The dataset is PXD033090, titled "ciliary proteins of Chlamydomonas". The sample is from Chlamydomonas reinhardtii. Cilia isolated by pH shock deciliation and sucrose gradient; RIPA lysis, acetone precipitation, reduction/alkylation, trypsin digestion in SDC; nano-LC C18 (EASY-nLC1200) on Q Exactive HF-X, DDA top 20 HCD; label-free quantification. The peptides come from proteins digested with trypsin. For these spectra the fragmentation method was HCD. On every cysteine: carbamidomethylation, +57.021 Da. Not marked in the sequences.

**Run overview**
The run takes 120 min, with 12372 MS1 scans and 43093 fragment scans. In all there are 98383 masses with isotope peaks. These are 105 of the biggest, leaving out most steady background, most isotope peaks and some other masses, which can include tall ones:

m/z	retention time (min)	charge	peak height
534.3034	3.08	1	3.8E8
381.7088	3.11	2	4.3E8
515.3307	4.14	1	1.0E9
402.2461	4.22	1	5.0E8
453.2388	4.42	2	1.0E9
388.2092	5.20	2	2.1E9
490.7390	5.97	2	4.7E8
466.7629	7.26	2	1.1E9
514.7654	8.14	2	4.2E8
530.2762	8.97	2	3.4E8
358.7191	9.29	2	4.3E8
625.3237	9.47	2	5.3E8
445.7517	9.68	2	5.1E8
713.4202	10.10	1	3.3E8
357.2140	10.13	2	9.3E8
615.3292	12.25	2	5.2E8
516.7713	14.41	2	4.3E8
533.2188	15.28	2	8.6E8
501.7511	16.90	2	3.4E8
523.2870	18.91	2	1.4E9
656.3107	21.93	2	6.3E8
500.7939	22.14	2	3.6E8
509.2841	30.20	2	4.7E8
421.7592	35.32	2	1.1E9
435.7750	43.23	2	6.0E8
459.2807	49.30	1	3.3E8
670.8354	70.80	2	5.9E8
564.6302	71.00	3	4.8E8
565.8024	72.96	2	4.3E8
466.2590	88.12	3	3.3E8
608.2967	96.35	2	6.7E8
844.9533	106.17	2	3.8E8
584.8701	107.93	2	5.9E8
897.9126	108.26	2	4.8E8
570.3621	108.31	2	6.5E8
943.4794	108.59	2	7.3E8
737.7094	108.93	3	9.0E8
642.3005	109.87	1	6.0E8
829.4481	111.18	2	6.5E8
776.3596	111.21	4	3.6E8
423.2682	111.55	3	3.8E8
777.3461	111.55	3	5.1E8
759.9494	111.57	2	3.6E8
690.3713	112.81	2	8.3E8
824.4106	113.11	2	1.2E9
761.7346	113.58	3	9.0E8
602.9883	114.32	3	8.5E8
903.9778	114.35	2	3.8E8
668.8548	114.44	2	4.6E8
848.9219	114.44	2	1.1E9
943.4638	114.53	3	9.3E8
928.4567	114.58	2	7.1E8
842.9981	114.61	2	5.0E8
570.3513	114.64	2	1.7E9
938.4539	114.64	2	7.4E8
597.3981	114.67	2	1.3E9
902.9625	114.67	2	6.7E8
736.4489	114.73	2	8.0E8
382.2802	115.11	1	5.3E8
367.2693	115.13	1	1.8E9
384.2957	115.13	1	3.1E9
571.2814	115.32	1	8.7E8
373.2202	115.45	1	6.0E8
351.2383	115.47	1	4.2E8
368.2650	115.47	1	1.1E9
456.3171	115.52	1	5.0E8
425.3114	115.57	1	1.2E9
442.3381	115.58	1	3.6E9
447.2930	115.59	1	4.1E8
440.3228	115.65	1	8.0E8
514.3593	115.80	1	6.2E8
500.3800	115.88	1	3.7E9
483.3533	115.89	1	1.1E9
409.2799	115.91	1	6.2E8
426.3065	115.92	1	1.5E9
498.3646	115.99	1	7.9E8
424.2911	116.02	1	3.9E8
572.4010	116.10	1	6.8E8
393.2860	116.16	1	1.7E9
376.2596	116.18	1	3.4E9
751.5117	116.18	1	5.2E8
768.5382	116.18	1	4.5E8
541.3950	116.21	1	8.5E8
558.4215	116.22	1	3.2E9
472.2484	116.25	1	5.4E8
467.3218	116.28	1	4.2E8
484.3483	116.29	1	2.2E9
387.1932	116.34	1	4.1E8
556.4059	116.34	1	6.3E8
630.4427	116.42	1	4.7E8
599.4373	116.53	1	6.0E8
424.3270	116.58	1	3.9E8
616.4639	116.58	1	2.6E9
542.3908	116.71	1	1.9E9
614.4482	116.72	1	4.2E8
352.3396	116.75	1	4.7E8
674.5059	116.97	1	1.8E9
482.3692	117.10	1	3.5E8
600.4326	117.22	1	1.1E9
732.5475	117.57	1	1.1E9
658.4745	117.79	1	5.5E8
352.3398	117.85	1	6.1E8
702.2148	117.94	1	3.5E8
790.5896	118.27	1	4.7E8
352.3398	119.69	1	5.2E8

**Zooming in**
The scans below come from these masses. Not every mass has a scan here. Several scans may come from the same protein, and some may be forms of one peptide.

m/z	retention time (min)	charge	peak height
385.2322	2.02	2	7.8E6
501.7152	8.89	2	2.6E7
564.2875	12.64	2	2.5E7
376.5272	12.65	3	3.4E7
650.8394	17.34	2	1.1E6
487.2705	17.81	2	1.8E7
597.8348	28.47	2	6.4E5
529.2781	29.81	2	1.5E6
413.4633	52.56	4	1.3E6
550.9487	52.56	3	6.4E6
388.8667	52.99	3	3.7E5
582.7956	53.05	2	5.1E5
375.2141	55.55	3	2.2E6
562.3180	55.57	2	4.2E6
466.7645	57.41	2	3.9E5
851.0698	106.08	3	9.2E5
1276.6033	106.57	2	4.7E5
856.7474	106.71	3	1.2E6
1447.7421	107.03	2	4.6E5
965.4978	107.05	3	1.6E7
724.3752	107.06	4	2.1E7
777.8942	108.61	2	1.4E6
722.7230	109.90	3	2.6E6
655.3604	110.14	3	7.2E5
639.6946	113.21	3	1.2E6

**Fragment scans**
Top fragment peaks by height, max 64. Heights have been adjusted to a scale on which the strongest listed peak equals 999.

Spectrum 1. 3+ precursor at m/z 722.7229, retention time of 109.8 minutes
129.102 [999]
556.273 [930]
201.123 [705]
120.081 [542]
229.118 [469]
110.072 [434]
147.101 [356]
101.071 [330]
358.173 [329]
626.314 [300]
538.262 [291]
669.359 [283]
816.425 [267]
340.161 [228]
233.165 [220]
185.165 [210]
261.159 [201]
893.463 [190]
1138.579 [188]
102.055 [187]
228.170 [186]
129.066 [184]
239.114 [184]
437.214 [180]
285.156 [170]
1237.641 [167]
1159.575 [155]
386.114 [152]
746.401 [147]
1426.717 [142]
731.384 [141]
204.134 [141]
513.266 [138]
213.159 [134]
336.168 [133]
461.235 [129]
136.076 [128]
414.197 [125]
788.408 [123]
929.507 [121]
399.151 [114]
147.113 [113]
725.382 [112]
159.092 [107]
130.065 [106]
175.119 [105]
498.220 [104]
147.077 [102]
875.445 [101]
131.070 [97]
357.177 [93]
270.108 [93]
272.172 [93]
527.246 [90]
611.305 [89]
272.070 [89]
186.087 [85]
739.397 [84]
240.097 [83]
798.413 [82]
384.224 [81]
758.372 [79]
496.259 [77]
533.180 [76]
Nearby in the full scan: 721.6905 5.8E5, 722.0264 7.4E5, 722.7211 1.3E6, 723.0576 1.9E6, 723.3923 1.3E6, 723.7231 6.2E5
Fragment assignments: [(358.173, "y3 +HTT"), (556.273, "y5 +PT"), (669.359, "y6 +L"), (816.425, "y7 +F"), (929.507, "y8 +I"), (1426.717, "y13"), (229.118, "b2 +VE"), (357.177, "b3 +Q"), (414.197, "b4 +G"), (513.266, "b5 +V"), (1138.579, "b11"), (1237.641, "b12 +V"), (102.055, "y1-H2O"), (340.161, "y3-H2O"), (538.262, "y5-H2O"), (798.413, "y7-H2O"), (496.259, "b10-H2O 2+"), (201.123, "a2"), (185.165, "internal VI-CO"), (186.087, "internal QG"), (213.159, "internal VI"), (228.170, "internal VK"), (233.165, "internal IF-CO"), (239.114, "internal TH"), (261.159, "internal IF"), (270.108, "internal PGD"), (285.156, "internal QGV"), (336.168, "internal PTH"), (384.224, "internal QGVV"), (399.151, "internal PGDE"), (437.214, "internal PTHT"), (498.220, "internal PGDEV"), (611.305, "internal PGDEVI"), (101.071, "imm. Q"), (110.072, "imm. H"), (120.081, "imm. F")]
Peptide candidates:
1) VEQGVVKPGDEVIFLPTHTT 99%
Protein: Elongation factor Tu, chloroplastic (CHLRE_12g498600v5, A0A2K3D3E1)

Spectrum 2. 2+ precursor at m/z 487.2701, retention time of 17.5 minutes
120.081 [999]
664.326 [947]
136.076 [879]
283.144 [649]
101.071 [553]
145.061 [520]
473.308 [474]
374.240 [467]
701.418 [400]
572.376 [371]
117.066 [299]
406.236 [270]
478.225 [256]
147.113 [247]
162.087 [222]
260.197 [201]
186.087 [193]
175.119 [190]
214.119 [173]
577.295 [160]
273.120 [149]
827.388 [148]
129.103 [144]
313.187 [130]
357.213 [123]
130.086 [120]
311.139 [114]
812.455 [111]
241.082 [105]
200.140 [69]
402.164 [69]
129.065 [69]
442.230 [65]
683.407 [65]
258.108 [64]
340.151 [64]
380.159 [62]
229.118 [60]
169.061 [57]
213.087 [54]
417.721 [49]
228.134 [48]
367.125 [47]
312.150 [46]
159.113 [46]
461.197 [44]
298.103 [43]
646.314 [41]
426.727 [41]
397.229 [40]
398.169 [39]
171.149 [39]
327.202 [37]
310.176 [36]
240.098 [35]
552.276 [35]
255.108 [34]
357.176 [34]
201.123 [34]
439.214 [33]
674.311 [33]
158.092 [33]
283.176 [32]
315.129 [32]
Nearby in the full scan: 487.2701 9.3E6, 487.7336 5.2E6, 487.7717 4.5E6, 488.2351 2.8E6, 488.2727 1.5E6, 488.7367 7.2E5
Fragment assignments: [(147.113, "y1 +K"), (260.197, "y2 +L"), (374.240, "y3 +N"), (473.308, "y4 +V"), (572.376, "y5 +V"), (701.418, "y6 +E"), (145.061, "b2 +SG"), (273.120, "b3 +Q"), (402.164, "b4 +E"), (129.103, "y1-H2O"), (130.086, "y1-NH3"), (357.213, "y3-NH3"), (683.407, "y6-H2O"), (812.455, "y7-NH3"), (406.236, "y7-H2O 2+"), (255.108, "b3-H2O"), (117.066, "a2"), (313.187, "internal VVN"), (315.129, "internal GQE"), (327.202, "internal VNL"), (357.176, "internal QEV"), (442.230, "internal EVVN"), (101.071, "imm. Q")]
Peptide candidates:
1) SGQEVVNLK 99%
Protein: Elongation factor Tu, chloroplastic (CHLRE_12g498600v5, A0A2K3D3E1)

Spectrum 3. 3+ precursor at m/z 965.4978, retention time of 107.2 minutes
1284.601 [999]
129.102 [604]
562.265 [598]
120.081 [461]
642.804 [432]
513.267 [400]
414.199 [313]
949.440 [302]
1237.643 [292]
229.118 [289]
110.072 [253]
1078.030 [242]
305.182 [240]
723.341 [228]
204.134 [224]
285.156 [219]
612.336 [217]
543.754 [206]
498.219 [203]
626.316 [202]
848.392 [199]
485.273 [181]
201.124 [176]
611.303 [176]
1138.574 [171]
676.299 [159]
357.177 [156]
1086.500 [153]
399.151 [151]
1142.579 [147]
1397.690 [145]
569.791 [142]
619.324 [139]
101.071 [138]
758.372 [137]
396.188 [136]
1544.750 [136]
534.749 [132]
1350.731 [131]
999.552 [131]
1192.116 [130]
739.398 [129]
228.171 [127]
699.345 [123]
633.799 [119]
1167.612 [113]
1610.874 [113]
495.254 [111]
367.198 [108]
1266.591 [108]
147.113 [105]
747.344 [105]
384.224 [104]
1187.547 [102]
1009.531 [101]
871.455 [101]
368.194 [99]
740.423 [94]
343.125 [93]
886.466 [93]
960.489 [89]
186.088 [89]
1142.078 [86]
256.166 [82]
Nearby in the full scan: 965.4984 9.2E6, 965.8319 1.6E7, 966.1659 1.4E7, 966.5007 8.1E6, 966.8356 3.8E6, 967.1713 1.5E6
Relative to scan 1, the neutral mass is about 728.32 Da heavier. Shared peaks include scan 1's b2, b3, b4, b5, b11 and b12. Moved by the same mass: that scan's y3 to 1086.500 (y10 here), y5 to 1284.601 (y12 here), y6 to 1397.690 (y13 here), y7 to 1544.750 (y14 here).
Fragment assignments: [(147.113, "y1 +K"), (204.134, "y2 +G"), (305.182, "y3 +T"), (562.265, "y5 +PC"), (747.344, "y7 +AN"), (848.392, "y8 +T"), (949.440, "y9 +T"), (1086.500, "y10 +H"), (543.754, "y10 2+"), (1187.547, "y11 +T"), (1284.601, "y12 +P"), (642.804, "y12 2+"), (1397.690, "y13 +L"), (699.345, "y13 2+"), (1544.750, "y14 +F"), (1078.030, "y20 2+"), (1142.078, "y21 2+ +K"), (229.118, "b2 +VE"), (357.177, "b3 +Q"), (414.199, "b4 +G"), (513.267, "b5 +V"), (612.336, "b6 +V"), (740.423, "b7 +K"), (1009.531, "b10 +PGD"), (1138.574, "b11 +E"), (569.791, "b11 2+"), (1237.643, "b12 +V"), (619.324, "b12 2+"), (1350.731, "b13 +I"), (1610.874, "b15 +FL"), (129.102, "y1-H2O"), (534.749, "y10-H2O 2+"), (1266.591, "y12-H2O"), (633.799, "y12-H2O 2+"), (396.188, "b4-H2O"), (495.254, "b5-H2O"), (201.124, "a2"), (485.273, "a5"), (186.088, "internal QG"), (228.171, "internal VK"), (256.166, "internal GVV"), (285.156, "internal QGV"), (384.224, "internal QGVV"), (399.151, "internal PGDE"), (498.219, "internal PGDEV"), (611.303, "internal PGDEVI"), (101.071, "imm. Q"), (110.072, "imm. H"), (120.081, "imm. F"), (1142.579, "y21 2+ M+1")]
Peptide candidates:
1) VEQGVVKPGDEVIFLPTHTTANPCTGK 99%
Protein: Elongation factor Tu, chloroplastic (CHLRE_12g498600v5, A0A2K3D3E1)

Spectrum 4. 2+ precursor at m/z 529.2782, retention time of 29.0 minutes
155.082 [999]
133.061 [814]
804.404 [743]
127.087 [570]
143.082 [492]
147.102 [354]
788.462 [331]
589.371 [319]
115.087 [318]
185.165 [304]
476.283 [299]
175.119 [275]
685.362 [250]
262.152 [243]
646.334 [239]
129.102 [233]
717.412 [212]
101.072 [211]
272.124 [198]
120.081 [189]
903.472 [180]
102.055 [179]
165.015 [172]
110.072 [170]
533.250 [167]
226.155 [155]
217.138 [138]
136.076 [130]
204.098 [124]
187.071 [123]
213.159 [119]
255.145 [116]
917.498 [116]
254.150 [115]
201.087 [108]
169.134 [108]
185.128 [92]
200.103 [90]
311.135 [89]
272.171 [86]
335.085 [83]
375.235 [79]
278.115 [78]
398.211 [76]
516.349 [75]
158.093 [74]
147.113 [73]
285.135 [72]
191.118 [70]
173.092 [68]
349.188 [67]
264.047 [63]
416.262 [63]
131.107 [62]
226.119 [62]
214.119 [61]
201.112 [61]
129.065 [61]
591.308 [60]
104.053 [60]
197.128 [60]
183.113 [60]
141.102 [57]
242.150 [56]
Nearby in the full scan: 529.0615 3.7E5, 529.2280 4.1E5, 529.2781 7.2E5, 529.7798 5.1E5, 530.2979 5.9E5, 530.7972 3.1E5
Fragment assignments: [(175.119, "y1 +R"), (272.171, "y2 +P"), (533.250, "y4 +CT"), (646.334, "y5 +I"), (804.404, "y7 +SA"), (903.472, "y8 +V"), (155.082, "b2 +GP"), (254.150, "b3 +V"), (158.093, "y1-NH3"), (255.145, "y2-NH3"), (127.087, "a2"), (226.155, "a3")]
Peptide candidates:
1) GPVSAICTPR 99%
Protein: Flagellar associated protein (CHLRE_06g280350v5, A0A2K3DPK4)

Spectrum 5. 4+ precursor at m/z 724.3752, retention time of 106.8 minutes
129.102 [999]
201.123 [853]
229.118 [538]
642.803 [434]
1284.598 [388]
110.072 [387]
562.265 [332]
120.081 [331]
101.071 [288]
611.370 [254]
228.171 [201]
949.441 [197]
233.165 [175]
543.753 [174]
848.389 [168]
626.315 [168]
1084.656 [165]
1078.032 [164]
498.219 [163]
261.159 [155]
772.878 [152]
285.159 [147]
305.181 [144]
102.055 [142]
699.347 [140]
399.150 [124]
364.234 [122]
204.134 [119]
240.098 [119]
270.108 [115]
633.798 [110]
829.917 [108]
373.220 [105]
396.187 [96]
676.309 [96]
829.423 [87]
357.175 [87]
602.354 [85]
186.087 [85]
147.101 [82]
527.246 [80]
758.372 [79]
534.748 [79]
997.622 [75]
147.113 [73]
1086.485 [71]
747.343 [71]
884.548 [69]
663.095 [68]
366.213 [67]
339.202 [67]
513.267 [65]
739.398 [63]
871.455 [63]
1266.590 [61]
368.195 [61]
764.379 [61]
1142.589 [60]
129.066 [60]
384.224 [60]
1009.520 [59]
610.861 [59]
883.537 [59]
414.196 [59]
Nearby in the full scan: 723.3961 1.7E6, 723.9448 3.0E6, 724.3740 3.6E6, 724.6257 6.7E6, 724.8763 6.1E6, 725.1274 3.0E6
The same neutral mass as scan 3, in a different charge state and at about the same time. Recurring here: scan 3's y7, y8, y9, y10 2+, y12, y12 2+, y13 2+ and y20 2+.
Fragment assignments: [(147.113, "y1 +K"), (204.134, "y2 +G"), (305.181, "y3 +T"), (562.265, "y5 +PC"), (676.309, "y6 +N"), (747.343, "y7 +A"), (848.389, "y8 +T"), (949.441, "y9 +T"), (543.753, "y10 2+ +H"), (1284.598, "y12 +PT"), (642.803, "y12 2+"), (699.347, "y13 2+ +L"), (772.878, "y14 2+ +F"), (829.423, "y15 2+ +I"), (1078.032, "y20 2+"), (229.118, "b2 +VE"), (357.175, "b3 +Q"), (414.196, "b4 +G"), (513.267, "b5 +V"), (1009.520, "b10"), (129.102, "y1-H2O"), (534.748, "y10-H2O 2+"), (1266.590, "y12-H2O"), (633.798, "y12-H2O 2+"), (396.187, "b4-H2O"), (201.123, "a2"), (186.087, "internal QG"), (228.171, "internal VK"), (233.165, "internal IF-CO"), (261.159, "internal IF"), (270.108, "internal PGD"), (384.224, "internal QGVV"), (399.150, "internal PGDE"), (498.219, "internal PGDEV"), (101.071, "imm. Q"), (102.055, "imm. E"), (110.072, "imm. H"), (120.081, "imm. F")]
Peptide candidates:
1) VEQGVVKPGDEVIFLPTHTTANPCTGK 99%
Protein: Elongation factor Tu, chloroplastic (CHLRE_12g498600v5, A0A2K3D3E1)

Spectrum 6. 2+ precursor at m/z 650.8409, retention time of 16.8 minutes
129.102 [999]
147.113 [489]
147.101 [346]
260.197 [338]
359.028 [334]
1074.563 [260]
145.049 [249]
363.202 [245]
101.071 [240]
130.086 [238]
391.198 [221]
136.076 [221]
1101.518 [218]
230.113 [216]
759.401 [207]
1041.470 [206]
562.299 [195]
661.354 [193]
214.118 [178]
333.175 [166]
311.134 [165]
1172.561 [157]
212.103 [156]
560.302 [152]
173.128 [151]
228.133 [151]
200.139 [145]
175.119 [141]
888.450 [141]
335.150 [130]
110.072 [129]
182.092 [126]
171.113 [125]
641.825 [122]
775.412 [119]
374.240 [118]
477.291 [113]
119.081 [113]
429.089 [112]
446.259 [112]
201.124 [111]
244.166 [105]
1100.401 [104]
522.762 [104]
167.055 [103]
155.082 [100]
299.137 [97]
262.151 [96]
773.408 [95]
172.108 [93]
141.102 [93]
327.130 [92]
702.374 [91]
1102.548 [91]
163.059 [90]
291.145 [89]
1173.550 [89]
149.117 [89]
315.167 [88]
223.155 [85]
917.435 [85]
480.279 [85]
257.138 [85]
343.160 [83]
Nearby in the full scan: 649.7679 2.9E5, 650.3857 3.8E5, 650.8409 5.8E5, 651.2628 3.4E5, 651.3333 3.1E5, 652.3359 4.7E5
Fragment assignments: [(147.113, "y1 +K"), (260.197, "y2 +I"), (374.240, "y3 +N"), (562.299, "y5 +GM"), (775.412, "y7 +NV"), (522.762, "y10 2+ +PGD"), (1101.518, "y11 +G"), (1172.561, "y12 +A"), (200.139, "b2 +KA"), (1041.470, "b11"), (129.102, "y1-H2O"), (130.086, "y1-NH3"), (641.825, "p-H2O 2+"), (212.103, "internal GPG"), (327.130, "internal GPGD")]
Peptide candidates:
1) KAGPGDNVGMNIK 99%
Protein: Elongation factor Tu, chloroplastic (CHLRE_12g498600v5, A0A2K3D3E1)

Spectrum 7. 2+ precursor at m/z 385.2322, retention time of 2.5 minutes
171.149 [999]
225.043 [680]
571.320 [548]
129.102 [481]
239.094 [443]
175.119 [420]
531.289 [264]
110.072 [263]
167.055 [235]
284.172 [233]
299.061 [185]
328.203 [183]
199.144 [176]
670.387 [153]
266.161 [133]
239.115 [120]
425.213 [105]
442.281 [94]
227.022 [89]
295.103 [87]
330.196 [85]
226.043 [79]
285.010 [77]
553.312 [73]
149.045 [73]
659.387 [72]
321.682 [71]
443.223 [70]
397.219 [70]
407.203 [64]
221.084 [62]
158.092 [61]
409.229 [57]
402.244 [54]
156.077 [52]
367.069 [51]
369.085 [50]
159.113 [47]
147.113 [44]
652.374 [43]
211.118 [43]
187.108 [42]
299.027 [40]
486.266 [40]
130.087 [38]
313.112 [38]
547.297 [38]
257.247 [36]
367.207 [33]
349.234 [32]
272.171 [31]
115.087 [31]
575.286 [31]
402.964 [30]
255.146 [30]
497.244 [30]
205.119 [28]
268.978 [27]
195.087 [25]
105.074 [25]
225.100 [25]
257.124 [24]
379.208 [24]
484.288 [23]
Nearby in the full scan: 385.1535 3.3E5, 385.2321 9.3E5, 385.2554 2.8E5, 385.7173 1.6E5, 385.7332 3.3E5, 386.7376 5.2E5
Fragment assignments: [(147.113, "y1 +K"), (284.172, "y2 +H"), (484.288, "y4 +VT"), (571.320, "y5 +S"), (670.387, "y6 +V"), (199.144, "b2 +VV"), (129.102, "y1-H2O"), (130.087, "y1-NH3"), (266.161, "y2-H2O"), (367.207, "y3-H2O"), (553.312, "y5-H2O"), (652.374, "y6-H2O"), (171.149, "a2"), (425.213, "internal SVTH"), (110.072, "imm. H")]
Peptide candidates:
1) VVSVTHK 99%
Protein: Elongation factor Tu, chloroplastic (CHLRE_12g498600v5, A0A2K3D3E1)

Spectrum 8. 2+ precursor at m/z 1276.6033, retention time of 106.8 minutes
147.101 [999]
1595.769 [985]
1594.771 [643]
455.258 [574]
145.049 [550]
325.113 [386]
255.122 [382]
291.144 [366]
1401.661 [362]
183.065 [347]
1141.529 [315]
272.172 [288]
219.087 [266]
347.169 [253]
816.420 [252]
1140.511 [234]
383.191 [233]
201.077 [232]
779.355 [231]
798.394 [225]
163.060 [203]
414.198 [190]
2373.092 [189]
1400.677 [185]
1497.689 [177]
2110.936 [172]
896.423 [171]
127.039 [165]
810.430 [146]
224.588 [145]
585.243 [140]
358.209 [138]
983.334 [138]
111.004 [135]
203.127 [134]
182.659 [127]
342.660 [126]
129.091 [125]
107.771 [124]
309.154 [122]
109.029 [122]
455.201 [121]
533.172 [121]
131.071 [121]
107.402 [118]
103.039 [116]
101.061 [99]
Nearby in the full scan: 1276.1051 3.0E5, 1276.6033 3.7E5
Fragment assignments: [(358.209, "y3 +PNK"), (455.258, "y4 +P"), (816.420, "y7 +PTY"), (1400.677, "y13"), (1594.771, "y15 +PP"), (414.198, "b5"), (1595.769, "y15 M+1")]
Peptide candidates:
1) VADGATNDAAAPPPPAMGMPTYPPNK selected as M+1 55%
Protein: Uncharacterized protein (CHLRE_07g326650v5, A0A2K3DJL3), if the peptide is right

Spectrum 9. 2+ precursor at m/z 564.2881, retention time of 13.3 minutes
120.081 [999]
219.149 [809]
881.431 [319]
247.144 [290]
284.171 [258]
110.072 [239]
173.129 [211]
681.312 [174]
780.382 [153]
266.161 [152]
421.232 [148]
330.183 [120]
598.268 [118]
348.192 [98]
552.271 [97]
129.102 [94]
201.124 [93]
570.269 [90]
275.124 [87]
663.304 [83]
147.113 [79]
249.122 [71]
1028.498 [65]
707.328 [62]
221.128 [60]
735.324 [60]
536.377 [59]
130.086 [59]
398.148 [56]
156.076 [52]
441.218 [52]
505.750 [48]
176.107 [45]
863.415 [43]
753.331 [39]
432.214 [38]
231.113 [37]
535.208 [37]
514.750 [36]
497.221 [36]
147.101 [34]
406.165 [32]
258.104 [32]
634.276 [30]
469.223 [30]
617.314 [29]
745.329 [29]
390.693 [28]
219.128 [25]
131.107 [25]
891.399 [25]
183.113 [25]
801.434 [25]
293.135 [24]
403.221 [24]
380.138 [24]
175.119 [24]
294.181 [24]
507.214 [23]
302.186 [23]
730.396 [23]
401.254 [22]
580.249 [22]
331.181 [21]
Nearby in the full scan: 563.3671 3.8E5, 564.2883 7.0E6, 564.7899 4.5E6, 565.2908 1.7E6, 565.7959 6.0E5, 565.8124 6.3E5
Fragment assignments: [(147.113, "y1 +K"), (284.171, "y2 +H"), (421.232, "y3 +H"), (552.271, "y4 +M"), (681.312, "y5 +E"), (780.382, "y6 +V"), (390.693, "y6 2+"), (881.431, "y7 +T"), (441.218, "y7 2+"), (1028.498, "y8 +F"), (514.750, "y8 2+"), (247.144, "b2 +VF"), (348.192, "b3 +T"), (129.102, "y1-H2O"), (130.086, "y1-NH3"), (266.161, "y2-H2O"), (403.221, "y3-H2O"), (663.304, "y5-H2O"), (863.415, "y7-H2O"), (432.214, "y7-H2O 2+"), (505.750, "y8-H2O 2+"), (330.183, "b3-H2O"), (219.149, "a2"), (173.129, "internal TV-CO"), (183.113, "internal TV-H2O"), (201.124, "internal TV"), (221.128, "internal FT-CO"), (231.113, "internal FT-H2O"), (249.122, "internal FT"), (275.124, "internal HH"), (380.138, "internal EMH-H2O"), (398.148, "internal EMH"), (406.165, "internal MHH"), (497.221, "internal VEMH"), (535.208, "internal EMHH"), (110.072, "imm. H"), (120.081, "imm. F")]
Peptide candidates:
1) VFTVEMHHK 99%
Protein: Elongation factor Tu, chloroplastic (CHLRE_12g498600v5, A0A2K3D3E1)

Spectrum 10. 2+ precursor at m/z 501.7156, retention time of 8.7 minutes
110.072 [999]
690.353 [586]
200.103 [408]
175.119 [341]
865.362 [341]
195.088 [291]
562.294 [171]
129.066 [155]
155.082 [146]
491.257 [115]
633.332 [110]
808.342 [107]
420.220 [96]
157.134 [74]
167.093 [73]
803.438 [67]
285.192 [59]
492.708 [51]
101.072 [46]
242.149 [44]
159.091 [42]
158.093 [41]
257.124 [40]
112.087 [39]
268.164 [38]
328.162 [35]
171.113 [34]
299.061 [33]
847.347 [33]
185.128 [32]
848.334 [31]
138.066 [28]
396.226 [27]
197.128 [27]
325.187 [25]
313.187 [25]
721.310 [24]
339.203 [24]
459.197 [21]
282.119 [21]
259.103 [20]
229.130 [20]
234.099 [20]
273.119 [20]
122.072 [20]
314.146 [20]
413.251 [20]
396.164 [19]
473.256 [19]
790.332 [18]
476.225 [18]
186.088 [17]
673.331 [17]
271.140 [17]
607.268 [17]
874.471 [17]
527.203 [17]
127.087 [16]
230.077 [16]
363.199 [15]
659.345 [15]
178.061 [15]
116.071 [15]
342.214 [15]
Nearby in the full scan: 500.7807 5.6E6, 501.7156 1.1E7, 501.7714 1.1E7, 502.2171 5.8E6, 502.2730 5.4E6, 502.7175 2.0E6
Fragment assignments: [(175.119, "y1 +R"), (476.225, "y3 +WD"), (607.268, "y4 +M"), (721.310, "y5 +N"), (808.342, "y6 +S"), (865.362, "y7 +G"), (195.088, "b2 +HG"), (282.119, "b3 +S"), (396.164, "b4 +N"), (527.203, "b5 +M"), (158.093, "y1-NH3"), (273.119, "y2-NH3"), (459.197, "y3-NH3"), (790.332, "y6-H2O"), (847.347, "y7-H2O"), (848.334, "y7-NH3"), (167.093, "a2"), (492.708, "p-H2O 2+"), (259.103, "internal GSN"), (110.072, "imm. H"), (112.087, "imm. R-NH3"), (159.091, "imm. W")]
Peptide candidates:
1) HGSNMWDR 99%
Protein: Uncharacterized protein (CHLRE_07g326650v5, A0A2K3DJL3)

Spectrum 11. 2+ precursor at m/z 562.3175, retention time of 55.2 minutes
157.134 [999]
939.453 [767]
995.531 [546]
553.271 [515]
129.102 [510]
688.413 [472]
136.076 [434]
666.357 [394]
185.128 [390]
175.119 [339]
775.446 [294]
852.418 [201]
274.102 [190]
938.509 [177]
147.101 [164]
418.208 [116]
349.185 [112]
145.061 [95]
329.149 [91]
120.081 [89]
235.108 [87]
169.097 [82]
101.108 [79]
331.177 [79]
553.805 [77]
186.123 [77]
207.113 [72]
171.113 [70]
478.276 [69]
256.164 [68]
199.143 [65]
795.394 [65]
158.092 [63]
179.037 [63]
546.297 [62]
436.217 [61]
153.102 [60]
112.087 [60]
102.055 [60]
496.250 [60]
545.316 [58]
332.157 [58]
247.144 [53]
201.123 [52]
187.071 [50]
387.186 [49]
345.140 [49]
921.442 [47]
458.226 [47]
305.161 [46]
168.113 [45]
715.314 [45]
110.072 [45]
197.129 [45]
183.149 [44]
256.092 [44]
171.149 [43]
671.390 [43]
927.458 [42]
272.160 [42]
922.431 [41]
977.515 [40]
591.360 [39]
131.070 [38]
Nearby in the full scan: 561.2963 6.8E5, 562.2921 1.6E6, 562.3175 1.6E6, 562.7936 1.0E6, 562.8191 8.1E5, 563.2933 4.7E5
Fragment assignments: [(175.119, "y1 +R"), (478.276, "y4 +GFV"), (591.360, "y5 +I"), (688.413, "y6 +P"), (775.446, "y7 +S"), (938.509, "y8 +Y"), (995.531, "y9 +G"), (186.123, "b2 +KG"), (349.185, "b3 +Y"), (436.217, "b4 +S"), (158.092, "y1-NH3"), (671.390, "y6-NH3"), (977.515, "y9-H2O"), (168.113, "b2-H2O"), (169.097, "b2-NH3"), (331.177, "b3-H2O"), (332.157, "b3-NH3"), (418.208, "b4-H2O"), (101.108, "a1"), (553.805, "p-NH3 2+"), (112.087, "imm. R-NH3"), (120.081, "imm. F"), (136.076, "imm. Y")]
Peptide candidates:
1) KGYSPIGFVR 99%
Protein: Elongation factor Tu, chloroplastic (CHLRE_12g498600v5, A0A2K3D3E1)
Likely co-fragmented peptide: ALSGEIGFSSR (2+), giving b2 185.128, b3 272.160, b5 458.226, y4 496.250, y5 553.271, y6 666.357, y7 795.394, y8 852.418, y9 939.453

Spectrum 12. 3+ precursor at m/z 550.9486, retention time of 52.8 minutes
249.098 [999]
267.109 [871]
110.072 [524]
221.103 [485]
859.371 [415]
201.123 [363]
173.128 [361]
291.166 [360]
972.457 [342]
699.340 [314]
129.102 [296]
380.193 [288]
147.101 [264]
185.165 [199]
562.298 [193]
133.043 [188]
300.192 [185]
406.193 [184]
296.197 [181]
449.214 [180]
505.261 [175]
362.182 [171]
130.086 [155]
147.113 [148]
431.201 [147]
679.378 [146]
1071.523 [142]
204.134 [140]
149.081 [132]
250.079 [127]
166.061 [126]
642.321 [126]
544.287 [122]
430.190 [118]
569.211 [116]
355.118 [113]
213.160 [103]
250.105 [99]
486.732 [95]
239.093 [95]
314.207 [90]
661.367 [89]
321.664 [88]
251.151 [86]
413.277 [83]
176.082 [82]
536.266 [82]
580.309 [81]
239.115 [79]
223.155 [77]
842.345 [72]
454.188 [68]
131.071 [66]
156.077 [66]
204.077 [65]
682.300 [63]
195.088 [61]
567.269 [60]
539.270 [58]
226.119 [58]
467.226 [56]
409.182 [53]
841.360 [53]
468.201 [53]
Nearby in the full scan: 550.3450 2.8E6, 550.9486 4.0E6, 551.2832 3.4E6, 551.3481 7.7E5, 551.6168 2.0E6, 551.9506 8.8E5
Fragment assignments: [(147.113, "y1 +K"), (204.134, "y2 +G"), (291.166, "y3 +S"), (406.193, "y4 +D"), (505.261, "y5 +V"), (642.321, "y6 +H"), (321.664, "y6 2+"), (699.340, "y7 +G"), (859.371, "y8 +C"), (430.190, "y8 2+"), (972.457, "y9 +I"), (486.732, "y9 2+"), (1071.523, "y10 +V"), (536.266, "y10 2+"), (267.109, "b2 +EH"), (380.193, "b3 +L"), (467.226, "b4 +S"), (580.309, "b5 +I"), (679.378, "b6 +V"), (129.102, "y1-H2O"), (130.086, "y1-NH3"), (195.088, "y4-NH3 2+"), (841.360, "y8-H2O"), (842.345, "y8-NH3"), (249.098, "b2-H2O"), (362.182, "b3-H2O"), (449.214, "b4-H2O"), (562.298, "b5-H2O"), (661.367, "b6-H2O"), (239.115, "a2"), (173.128, "internal LS-CO"), (185.165, "internal IV-CO"), (201.123, "internal LS"), (213.160, "internal IV"), (223.155, "internal HL-CO"), (251.151, "internal HL"), (296.197, "internal LSI-H2O"), (300.192, "internal SIV"), (314.207, "internal LSI"), (355.118, "internal CGH"), (409.182, "internal GHVD"), (413.277, "internal LSIV"), (454.188, "internal CGHV"), (468.201, "internal ICGH"), (110.072, "imm. H"), (133.043, "imm. C(cam)")]
Peptide candidates:
1) EHLSIVICGHVDSGK 99%
Protein: Elongation factor Tu, chloroplastic (CHLRE_12g498600v5, A0A2K3D3E1)

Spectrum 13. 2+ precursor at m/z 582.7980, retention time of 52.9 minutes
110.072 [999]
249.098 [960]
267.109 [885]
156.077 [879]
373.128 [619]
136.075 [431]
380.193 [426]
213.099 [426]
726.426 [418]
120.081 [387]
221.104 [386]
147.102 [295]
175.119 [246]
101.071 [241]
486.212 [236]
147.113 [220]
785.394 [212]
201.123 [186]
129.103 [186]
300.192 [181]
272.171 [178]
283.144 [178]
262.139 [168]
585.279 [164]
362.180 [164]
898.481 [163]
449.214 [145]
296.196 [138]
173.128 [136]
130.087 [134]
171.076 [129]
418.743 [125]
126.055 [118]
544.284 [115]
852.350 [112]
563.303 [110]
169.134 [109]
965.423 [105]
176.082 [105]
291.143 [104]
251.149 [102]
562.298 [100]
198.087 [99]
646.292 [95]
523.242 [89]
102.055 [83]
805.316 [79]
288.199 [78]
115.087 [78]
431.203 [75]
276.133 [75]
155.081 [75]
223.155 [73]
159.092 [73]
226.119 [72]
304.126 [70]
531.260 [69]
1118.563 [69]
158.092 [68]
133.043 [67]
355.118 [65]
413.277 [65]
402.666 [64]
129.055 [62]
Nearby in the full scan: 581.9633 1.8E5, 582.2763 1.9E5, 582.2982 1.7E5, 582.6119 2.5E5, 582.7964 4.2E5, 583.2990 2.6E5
Against scan 12, the neutral mass is about 486.24 Da lighter. The peaks in common include that scan's b2 and b3. Moved by the same mass: scan 12's y6 to 156.077 (y1 here), y7 to 213.099 (y2 here), y8 to 373.128 (y3 here), y9 to 486.212 (y4 here), y10 to 585.279 (y5 here).
Fragment assignments: [(156.077, "y1 +H"), (213.099, "y2 +G"), (373.128, "y3 +C"), (486.212, "y4 +I"), (585.279, "y5 +V"), (785.394, "y7 +SI"), (898.481, "y8 +L"), (267.109, "b2 +EH"), (380.193, "b3 +L"), (355.118, "y3-H2O"), (249.098, "b2-H2O"), (362.180, "b3-H2O"), (449.214, "b4-H2O"), (562.298, "b5-H2O"), (102.055, "a1"), (173.128, "internal LS-CO"), (201.123, "internal LS"), (223.155, "internal HL-CO"), (251.149, "internal HL"), (300.192, "internal SIV"), (413.277, "internal LSIV"), (110.072, "imm. H"), (133.043, "imm. C(cam)")]
Peptide candidates:
1) EHLSIVICGH 99%
Protein: Elongation factor Tu, chloroplastic (CHLRE_12g498600v5, A0A2K3D3E1)

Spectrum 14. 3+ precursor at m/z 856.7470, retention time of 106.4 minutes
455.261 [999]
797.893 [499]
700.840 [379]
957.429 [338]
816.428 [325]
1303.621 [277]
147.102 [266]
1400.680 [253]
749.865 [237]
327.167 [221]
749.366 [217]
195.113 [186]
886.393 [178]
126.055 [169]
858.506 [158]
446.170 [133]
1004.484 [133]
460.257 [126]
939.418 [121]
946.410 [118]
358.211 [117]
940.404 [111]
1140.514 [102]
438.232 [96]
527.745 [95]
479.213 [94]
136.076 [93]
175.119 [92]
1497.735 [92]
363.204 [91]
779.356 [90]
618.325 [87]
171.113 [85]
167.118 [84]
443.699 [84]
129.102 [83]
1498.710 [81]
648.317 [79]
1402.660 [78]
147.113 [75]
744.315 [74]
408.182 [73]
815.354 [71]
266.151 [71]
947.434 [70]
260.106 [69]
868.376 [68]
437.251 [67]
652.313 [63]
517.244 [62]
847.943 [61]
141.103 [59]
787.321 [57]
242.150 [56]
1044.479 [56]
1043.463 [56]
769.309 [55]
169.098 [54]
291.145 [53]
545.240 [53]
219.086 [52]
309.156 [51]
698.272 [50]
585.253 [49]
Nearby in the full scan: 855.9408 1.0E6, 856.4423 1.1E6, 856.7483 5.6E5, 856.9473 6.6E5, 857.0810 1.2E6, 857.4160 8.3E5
Fragment assignments: [(147.113, "y1 +K"), (358.211, "y3 +PN"), (455.261, "y4 +P"), (618.325, "y5 +Y"), (816.428, "y7 +PT"), (1004.484, "y9 +GM"), (1303.621, "y12 +PAM"), (652.313, "y12 2+"), (1400.680, "y13 +P"), (700.840, "y13 2+"), (1497.735, "y14 +P"), (749.366, "y14 2+"), (171.113, "b2 +VA"), (744.315, "b8"), (815.354, "b9 +A"), (886.393, "b10 +A"), (957.429, "b11 +A"), (129.102, "y1-H2O"), (437.251, "y4-H2O"), (438.232, "y4-NH3"), (868.376, "b10-H2O"), (939.418, "b11-H2O"), (940.404, "b11-NH3"), (141.103, "internal PA-CO"), (167.118, "internal PP-CO"), (169.098, "internal PA"), (195.113, "internal PP"), (260.106, "internal AMG"), (266.151, "internal PPA"), (309.156, "internal PPN"), (327.167, "internal AAAP(ox)"), (363.204, "internal PPPA"), (585.253, "internal PPAMGM"), (136.076, "imm. Y"), (749.865, "y14 2+ M+1")]
Peptide candidates:
1) VADGATNDAAAP(ox)PPPAMGMPTYPPNK selected as M+1 85%
Protein: Uncharacterized protein (CHLRE_07g326650v5, A0A2K3DJL3)

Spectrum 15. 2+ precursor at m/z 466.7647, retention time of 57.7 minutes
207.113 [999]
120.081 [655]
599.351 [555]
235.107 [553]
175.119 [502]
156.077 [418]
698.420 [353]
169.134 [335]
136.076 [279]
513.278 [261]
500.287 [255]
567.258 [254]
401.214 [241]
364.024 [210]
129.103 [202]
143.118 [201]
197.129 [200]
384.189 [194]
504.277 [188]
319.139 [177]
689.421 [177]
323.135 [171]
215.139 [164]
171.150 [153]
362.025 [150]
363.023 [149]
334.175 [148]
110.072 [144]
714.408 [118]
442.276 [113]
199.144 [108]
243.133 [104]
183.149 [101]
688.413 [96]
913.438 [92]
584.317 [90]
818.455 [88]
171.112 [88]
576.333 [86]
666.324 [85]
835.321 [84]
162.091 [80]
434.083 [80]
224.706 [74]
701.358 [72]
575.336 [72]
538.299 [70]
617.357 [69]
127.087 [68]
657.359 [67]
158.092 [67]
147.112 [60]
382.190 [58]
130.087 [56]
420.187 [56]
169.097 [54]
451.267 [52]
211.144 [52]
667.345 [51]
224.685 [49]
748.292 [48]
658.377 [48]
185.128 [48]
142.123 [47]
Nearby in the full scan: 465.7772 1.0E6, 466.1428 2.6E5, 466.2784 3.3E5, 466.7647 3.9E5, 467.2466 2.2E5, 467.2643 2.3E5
Fragment assignments: [(175.119, "y1 +R"), (401.214, "y3 +PE"), (500.287, "y4 +V"), (599.351, "y5 +V"), (698.420, "y6 +V"), (235.107, "b2 +SF"), (334.175, "b3 +V"), (158.092, "y1-NH3"), (384.189, "y3-NH3"), (207.113, "a2"), (169.134, "internal VP-CO"), (171.150, "internal VV-CO"), (197.129, "internal VP"), (199.144, "internal VV"), (120.081, "imm. F")]
Peptide candidates:
1) SFVVVPER 98%
Protein: Elongation factor Tu, chloroplastic (CHLRE_12g498600v5, A0A2K3D3E1)

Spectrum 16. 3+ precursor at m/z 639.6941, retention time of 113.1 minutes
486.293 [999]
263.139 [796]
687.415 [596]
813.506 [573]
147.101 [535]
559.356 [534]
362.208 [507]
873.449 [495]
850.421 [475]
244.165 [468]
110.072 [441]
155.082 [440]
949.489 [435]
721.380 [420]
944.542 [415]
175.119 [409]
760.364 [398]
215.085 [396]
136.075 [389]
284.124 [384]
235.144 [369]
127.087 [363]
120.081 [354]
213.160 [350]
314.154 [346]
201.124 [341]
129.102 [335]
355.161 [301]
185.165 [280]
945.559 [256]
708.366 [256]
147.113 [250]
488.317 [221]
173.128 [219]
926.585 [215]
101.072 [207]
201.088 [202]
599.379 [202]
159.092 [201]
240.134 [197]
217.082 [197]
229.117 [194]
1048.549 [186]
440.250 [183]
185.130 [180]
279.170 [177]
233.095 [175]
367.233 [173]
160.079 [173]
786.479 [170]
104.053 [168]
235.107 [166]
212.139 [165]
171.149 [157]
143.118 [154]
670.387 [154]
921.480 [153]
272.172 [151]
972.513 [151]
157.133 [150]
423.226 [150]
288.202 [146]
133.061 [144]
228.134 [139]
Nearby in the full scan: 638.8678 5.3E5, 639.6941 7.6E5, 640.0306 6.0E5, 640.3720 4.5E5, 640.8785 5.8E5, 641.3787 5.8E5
Fragment assignments: [(175.119, "y1 +R"), (288.202, "y2 +L"), (488.317, "y4 +SL"), (559.356, "y5 +A"), (687.415, "y6 +Q"), (786.479, "y7 +V"), (944.542, "y9 +GT"), (760.364, "b6"), (873.449, "b7 +L"), (972.513, "b8 +V"), (670.387, "y6-NH3"), (101.072, "imm. Q"), (136.075, "imm. Y")]
Peptide candidates:
1) YDRPEVLVGTVQASLLR selected as M+1 99%
Protein: Flagellar associated protein (CHLRE_06g280350v5, A0A2K3DPK4)

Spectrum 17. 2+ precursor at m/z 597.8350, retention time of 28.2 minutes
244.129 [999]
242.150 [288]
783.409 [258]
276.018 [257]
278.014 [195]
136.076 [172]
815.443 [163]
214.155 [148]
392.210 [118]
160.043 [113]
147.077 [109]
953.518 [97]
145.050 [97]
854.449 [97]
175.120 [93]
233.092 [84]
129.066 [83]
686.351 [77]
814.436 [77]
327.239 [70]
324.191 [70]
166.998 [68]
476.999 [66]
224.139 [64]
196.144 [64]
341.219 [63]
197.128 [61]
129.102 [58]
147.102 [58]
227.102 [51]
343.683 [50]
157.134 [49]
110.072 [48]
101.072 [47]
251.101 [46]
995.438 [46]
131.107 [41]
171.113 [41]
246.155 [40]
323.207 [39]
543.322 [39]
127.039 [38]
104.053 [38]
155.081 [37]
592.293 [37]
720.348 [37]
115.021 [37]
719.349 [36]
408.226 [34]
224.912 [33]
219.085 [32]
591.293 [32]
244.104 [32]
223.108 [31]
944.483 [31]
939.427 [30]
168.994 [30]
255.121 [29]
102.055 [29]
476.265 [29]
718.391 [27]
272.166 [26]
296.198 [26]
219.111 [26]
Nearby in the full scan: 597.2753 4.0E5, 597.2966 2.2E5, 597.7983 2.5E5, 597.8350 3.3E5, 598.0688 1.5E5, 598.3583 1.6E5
Fragment assignments: [(175.120, "y1 +R"), (343.683, "y8 2+"), (783.409, "y9 +P"), (392.210, "y9 2+"), (854.449, "y10 +A"), (953.518, "y11 +V"), (242.150, "b2 +QL"), (341.219, "b3 +V"), (224.139, "b2-H2O"), (323.207, "b3-H2O"), (324.191, "b3-NH3"), (101.072, "a1"), (214.155, "a2")]
Peptide candidates:
1) QLVAPPGGAAASR 90%
Protein: Flagellar associated protein (CHLRE_06g280350v5, A0A2K3DPK4)

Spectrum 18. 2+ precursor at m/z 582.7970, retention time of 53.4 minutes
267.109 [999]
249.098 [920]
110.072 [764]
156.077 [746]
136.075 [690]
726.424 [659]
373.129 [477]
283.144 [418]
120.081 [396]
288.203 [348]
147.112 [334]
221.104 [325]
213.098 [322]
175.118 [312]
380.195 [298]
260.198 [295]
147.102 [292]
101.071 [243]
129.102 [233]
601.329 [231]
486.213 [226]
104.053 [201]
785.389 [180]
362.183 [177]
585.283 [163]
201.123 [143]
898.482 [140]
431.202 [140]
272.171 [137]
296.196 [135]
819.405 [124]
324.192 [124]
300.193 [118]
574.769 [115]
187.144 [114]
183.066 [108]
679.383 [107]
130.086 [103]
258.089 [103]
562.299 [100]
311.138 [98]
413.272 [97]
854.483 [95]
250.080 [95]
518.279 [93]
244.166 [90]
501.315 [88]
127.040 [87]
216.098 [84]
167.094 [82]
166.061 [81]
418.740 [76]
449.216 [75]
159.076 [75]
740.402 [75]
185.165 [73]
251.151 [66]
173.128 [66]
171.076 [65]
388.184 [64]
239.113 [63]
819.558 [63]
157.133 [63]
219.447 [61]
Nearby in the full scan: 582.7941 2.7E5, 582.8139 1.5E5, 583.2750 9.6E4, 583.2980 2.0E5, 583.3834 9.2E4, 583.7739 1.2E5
The same precursor as scan 13. Recurring here: that scan's b3, y1, y2, y3, y4, y5, y7 and y8.
Fragment assignments: [(156.077, "y1 +H"), (213.098, "y2 +G"), (373.129, "y3 +C"), (486.213, "y4 +I"), (585.283, "y5 +V"), (785.389, "y7 +SI"), (898.482, "y8 +L"), (518.279, "y9 2+ +H"), (267.109, "b2 +EH"), (380.195, "b3 +L"), (679.383, "b6 +SIV"), (249.098, "b2-H2O"), (362.183, "b3-H2O"), (449.216, "b4-H2O"), (562.299, "b5-H2O"), (239.113, "a2"), (173.128, "internal LS-CO"), (201.123, "internal LS"), (251.151, "internal HL"), (300.193, "internal SIV"), (110.072, "imm. H")]
Peptide candidates:
1) EHLSIVICGH 99%
Protein: Elongation factor Tu, chloroplastic (CHLRE_12g498600v5, A0A2K3D3E1)

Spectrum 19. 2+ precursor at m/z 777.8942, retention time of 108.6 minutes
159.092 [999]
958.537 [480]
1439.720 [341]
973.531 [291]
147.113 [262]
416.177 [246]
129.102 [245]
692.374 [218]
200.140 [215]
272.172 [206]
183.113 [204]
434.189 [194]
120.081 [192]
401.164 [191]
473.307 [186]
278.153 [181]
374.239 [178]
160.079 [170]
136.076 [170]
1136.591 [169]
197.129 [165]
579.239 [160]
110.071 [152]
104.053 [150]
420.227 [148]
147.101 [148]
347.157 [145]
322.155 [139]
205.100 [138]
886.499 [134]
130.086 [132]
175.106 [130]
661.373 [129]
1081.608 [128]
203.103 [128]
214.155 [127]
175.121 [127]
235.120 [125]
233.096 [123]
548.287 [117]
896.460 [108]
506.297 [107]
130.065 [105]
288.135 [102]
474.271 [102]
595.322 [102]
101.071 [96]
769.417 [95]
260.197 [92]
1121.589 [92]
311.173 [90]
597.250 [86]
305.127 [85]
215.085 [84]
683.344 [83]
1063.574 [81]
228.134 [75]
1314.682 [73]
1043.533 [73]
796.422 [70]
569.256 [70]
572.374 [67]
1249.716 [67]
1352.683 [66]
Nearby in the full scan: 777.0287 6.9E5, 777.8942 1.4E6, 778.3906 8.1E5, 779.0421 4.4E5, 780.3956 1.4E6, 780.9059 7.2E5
Compared with scan 2, the neutral mass is about 581.25 Da heavier. The peaks in common include scan 2's y1, y2, y3, y4 and y5.
Fragment assignments: [(147.113, "y1 +K"), (260.197, "y2 +L"), (374.239, "y3 +N"), (473.307, "y4 +V"), (572.374, "y5 +V"), (886.499, "y8 +GQE"), (973.531, "y9 +S"), (1136.591, "y10 +Y"), (233.096, "b2 +MT"), (129.102, "y1-H2O"), (130.086, "y1-NH3"), (215.085, "b2-H2O"), (401.164, "b3-H2O"), (205.100, "a2"), (101.071, "imm. Q"), (104.053, "imm. M"), (136.076, "imm. Y"), (159.092, "imm. W")]
Peptide candidates:
1) MTWYSGQEVVNLK 90%
Protein: Elongation factor Tu, chloroplastic (CHLRE_12g498600v5, A0A2K3D3E1)

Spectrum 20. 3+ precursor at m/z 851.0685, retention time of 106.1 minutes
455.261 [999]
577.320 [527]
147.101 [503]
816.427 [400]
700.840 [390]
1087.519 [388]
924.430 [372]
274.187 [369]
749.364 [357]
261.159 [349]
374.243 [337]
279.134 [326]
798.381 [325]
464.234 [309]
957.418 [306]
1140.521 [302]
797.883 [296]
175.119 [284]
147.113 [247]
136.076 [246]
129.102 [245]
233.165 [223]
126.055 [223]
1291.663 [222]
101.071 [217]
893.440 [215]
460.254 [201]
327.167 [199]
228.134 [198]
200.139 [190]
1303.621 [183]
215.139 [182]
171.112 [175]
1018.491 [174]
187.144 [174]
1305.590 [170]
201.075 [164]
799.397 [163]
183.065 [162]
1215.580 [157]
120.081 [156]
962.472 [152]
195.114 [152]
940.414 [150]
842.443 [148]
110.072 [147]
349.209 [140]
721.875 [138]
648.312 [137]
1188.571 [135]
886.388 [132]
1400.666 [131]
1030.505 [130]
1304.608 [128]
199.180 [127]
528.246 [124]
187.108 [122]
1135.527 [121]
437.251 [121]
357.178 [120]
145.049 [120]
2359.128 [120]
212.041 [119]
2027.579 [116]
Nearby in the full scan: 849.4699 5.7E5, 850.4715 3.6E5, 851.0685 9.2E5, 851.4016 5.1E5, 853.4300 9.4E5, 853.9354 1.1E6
Fragment assignments: [(147.113, "y1 +K"), (261.159, "y2 +N"), (455.261, "y4 +PP"), (228.134, "y4 2+"), (816.427, "y7 +PTY"), (1135.527, "y10 +MGM"), (1303.621, "y12 +PA"), (1400.666, "y13 +P"), (700.840, "y13 2+"), (749.364, "y14 2+ +P"), (797.883, "y15 2+ +P"), (171.112, "b2 +VA"), (886.388, "b10"), (957.418, "b11 +A"), (129.102, "y1-H2O"), (437.251, "y4-H2O"), (799.397, "y7-NH3"), (460.254, "internal PPPPA"), (136.076, "imm. Y"), (798.381, "y15 2+ M+1")]
Peptide candidates:
1) VADGATNDAAAPPPPAMGMPTYPPNK 90%
Protein: Uncharacterized protein (CHLRE_07g326650v5, A0A2K3DJL3)

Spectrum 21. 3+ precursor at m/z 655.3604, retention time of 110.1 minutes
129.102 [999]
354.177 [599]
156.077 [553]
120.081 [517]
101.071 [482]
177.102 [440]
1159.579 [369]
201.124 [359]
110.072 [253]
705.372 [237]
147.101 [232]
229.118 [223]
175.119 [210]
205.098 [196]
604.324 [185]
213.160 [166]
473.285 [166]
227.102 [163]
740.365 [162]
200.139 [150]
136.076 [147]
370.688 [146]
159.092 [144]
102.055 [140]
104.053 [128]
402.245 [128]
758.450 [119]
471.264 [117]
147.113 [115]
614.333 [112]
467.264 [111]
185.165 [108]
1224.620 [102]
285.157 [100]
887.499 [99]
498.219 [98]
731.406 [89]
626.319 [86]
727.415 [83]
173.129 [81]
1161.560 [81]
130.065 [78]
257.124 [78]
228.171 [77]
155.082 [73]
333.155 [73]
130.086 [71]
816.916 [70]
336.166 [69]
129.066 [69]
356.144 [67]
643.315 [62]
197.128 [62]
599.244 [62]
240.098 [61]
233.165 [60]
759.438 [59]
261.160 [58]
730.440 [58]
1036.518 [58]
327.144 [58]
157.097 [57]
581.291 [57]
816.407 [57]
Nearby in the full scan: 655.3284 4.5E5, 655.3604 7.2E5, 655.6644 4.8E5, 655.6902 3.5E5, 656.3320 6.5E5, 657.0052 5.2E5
Against scan 1, the neutral mass is about 202.09 Da lighter. Shared peaks include that scan's b2. Shifted by that mass: that scan's y5 to 354.177 (y3 here), y6 to 467.264 (y4 here), y7 to 614.333 (y5 here), y8 to 727.415 (y6 here), y13 to 1224.620 (y11 here).
Fragment assignments: [(156.077, "y1 +H"), (257.124, "y2 +T"), (129.066, "y2 2+"), (354.177, "y3 +P"), (467.264, "y4 +L"), (614.333, "y5 +F"), (727.415, "y6 +I"), (1224.620, "y11"), (229.118, "b2 +VE"), (336.166, "y3-H2O"), (201.124, "a2"), (285.157, "internal QGV"), (498.219, "internal PGDEV"), (101.071, "imm. Q"), (102.055, "imm. E"), (110.072, "imm. H"), (120.081, "imm. F")]
Peptide candidates:
1) VEQGVVKPGDEVIFLPTH 90%
Protein: Elongation factor Tu, chloroplastic (CHLRE_12g498600v5, A0A2K3D3E1)

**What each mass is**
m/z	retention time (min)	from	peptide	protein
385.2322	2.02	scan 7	VVSVTHK	Elongation factor Tu, chloroplastic (A0A2K3D3E1)
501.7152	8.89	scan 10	HGSNMWDR	Uncharacterized protein (A0A2K3DJL3)
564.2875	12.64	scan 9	VFTVEMHHK	Elongation factor Tu, chloroplastic (A0A2K3D3E1)
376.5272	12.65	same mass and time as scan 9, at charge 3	VFTVEMHHK	Elongation factor Tu, chloroplastic (A0A2K3D3E1)
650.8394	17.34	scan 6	KAGPGDNVGMNIK	Elongation factor Tu, chloroplastic (A0A2K3D3E1)
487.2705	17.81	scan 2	SGQEVVNLK	Elongation factor Tu, chloroplastic (A0A2K3D3E1)
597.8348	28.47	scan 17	QLVAPPGGAAASR	Flagellar associated protein (A0A2K3DPK4)
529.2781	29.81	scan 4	GPVSAICTPR	Flagellar associated protein (A0A2K3DPK4)
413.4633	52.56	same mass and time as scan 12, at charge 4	EHLSIVICGHVDSGK	Elongation factor Tu, chloroplastic (A0A2K3D3E1)
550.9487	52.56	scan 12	EHLSIVICGHVDSGK	Elongation factor Tu, chloroplastic (A0A2K3D3E1)
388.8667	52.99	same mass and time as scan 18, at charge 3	EHLSIVICGH	Elongation factor Tu, chloroplastic (A0A2K3D3E1)
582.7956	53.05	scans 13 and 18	EHLSIVICGH	Elongation factor Tu, chloroplastic (A0A2K3D3E1)
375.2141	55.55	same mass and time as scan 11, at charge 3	KGYSPIGFVR	Elongation factor Tu, chloroplastic (A0A2K3D3E1)
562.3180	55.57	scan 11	KGYSPIGFVR	Elongation factor Tu, chloroplastic (A0A2K3D3E1)
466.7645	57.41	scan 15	SFVVVPER	Elongation factor Tu, chloroplastic (A0A2K3D3E1)
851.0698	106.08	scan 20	VADGATNDAAAPPPPAMGMPTYPPNK	Uncharacterized protein (A0A2K3DJL3)
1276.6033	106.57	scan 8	VADGATNDAAAPPPPAMGMPTYPPNK selected as M+1 (uncertain)	Uncharacterized protein (A0A2K3DJL3), if the peptide is right
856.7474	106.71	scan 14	VADGATNDAAAP(ox)PPPAMGMPTYPPNK selected as M+1	Uncharacterized protein (A0A2K3DJL3)
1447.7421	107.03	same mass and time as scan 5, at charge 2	VEQGVVKPGDEVIFLPTHTTANPCTGK	Elongation factor Tu, chloroplastic (A0A2K3D3E1)
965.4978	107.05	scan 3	VEQGVVKPGDEVIFLPTHTTANPCTGK	Elongation factor Tu, chloroplastic (A0A2K3D3E1)
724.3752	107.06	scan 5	VEQGVVKPGDEVIFLPTHTTANPCTGK	Elongation factor Tu, chloroplastic (A0A2K3D3E1)
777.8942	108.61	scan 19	MTWYSGQEVVNLK	Elongation factor Tu, chloroplastic (A0A2K3D3E1)
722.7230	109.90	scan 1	VEQGVVKPGDEVIFLPTHTT	Elongation factor Tu, chloroplastic (A0A2K3D3E1)
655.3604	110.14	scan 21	VEQGVVKPGDEVIFLPTH	Elongation factor Tu, chloroplastic (A0A2K3D3E1)
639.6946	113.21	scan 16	YDRPEVLVGTVQASLLR selected as M+1	Flagellar associated protein (A0A2K3DPK4)

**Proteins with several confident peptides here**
- Scans 1, 2, 3, 5, 6, 7, 9, 11, 12, 13, 15, 18, 19 and 21: 12 peptides of Elongation factor Tu, chloroplastic (CHLRE_12g498600v5, A0A2K3D3E1). These scans cover residues 45-59, 258-270, 285-292, 319-354, 358-370, 413-422 and 496-502 of its 502 residues.
- Scans 4, 16 and 17: 3 peptides of Flagellar associated protein (CHLRE_06g280350v5, A0A2K3DPK4). These scans cover residues 89-98, 336-348 and 821-837 of its 886 residues.
- Scans 10, 14 and 20: 2 peptides of Uncharacterized protein (CHLRE_07g326650v5, A0A2K3DJL3). These scans cover residues 109-116 and 121-146 of its 160 residues. Scan 8 may belong here too.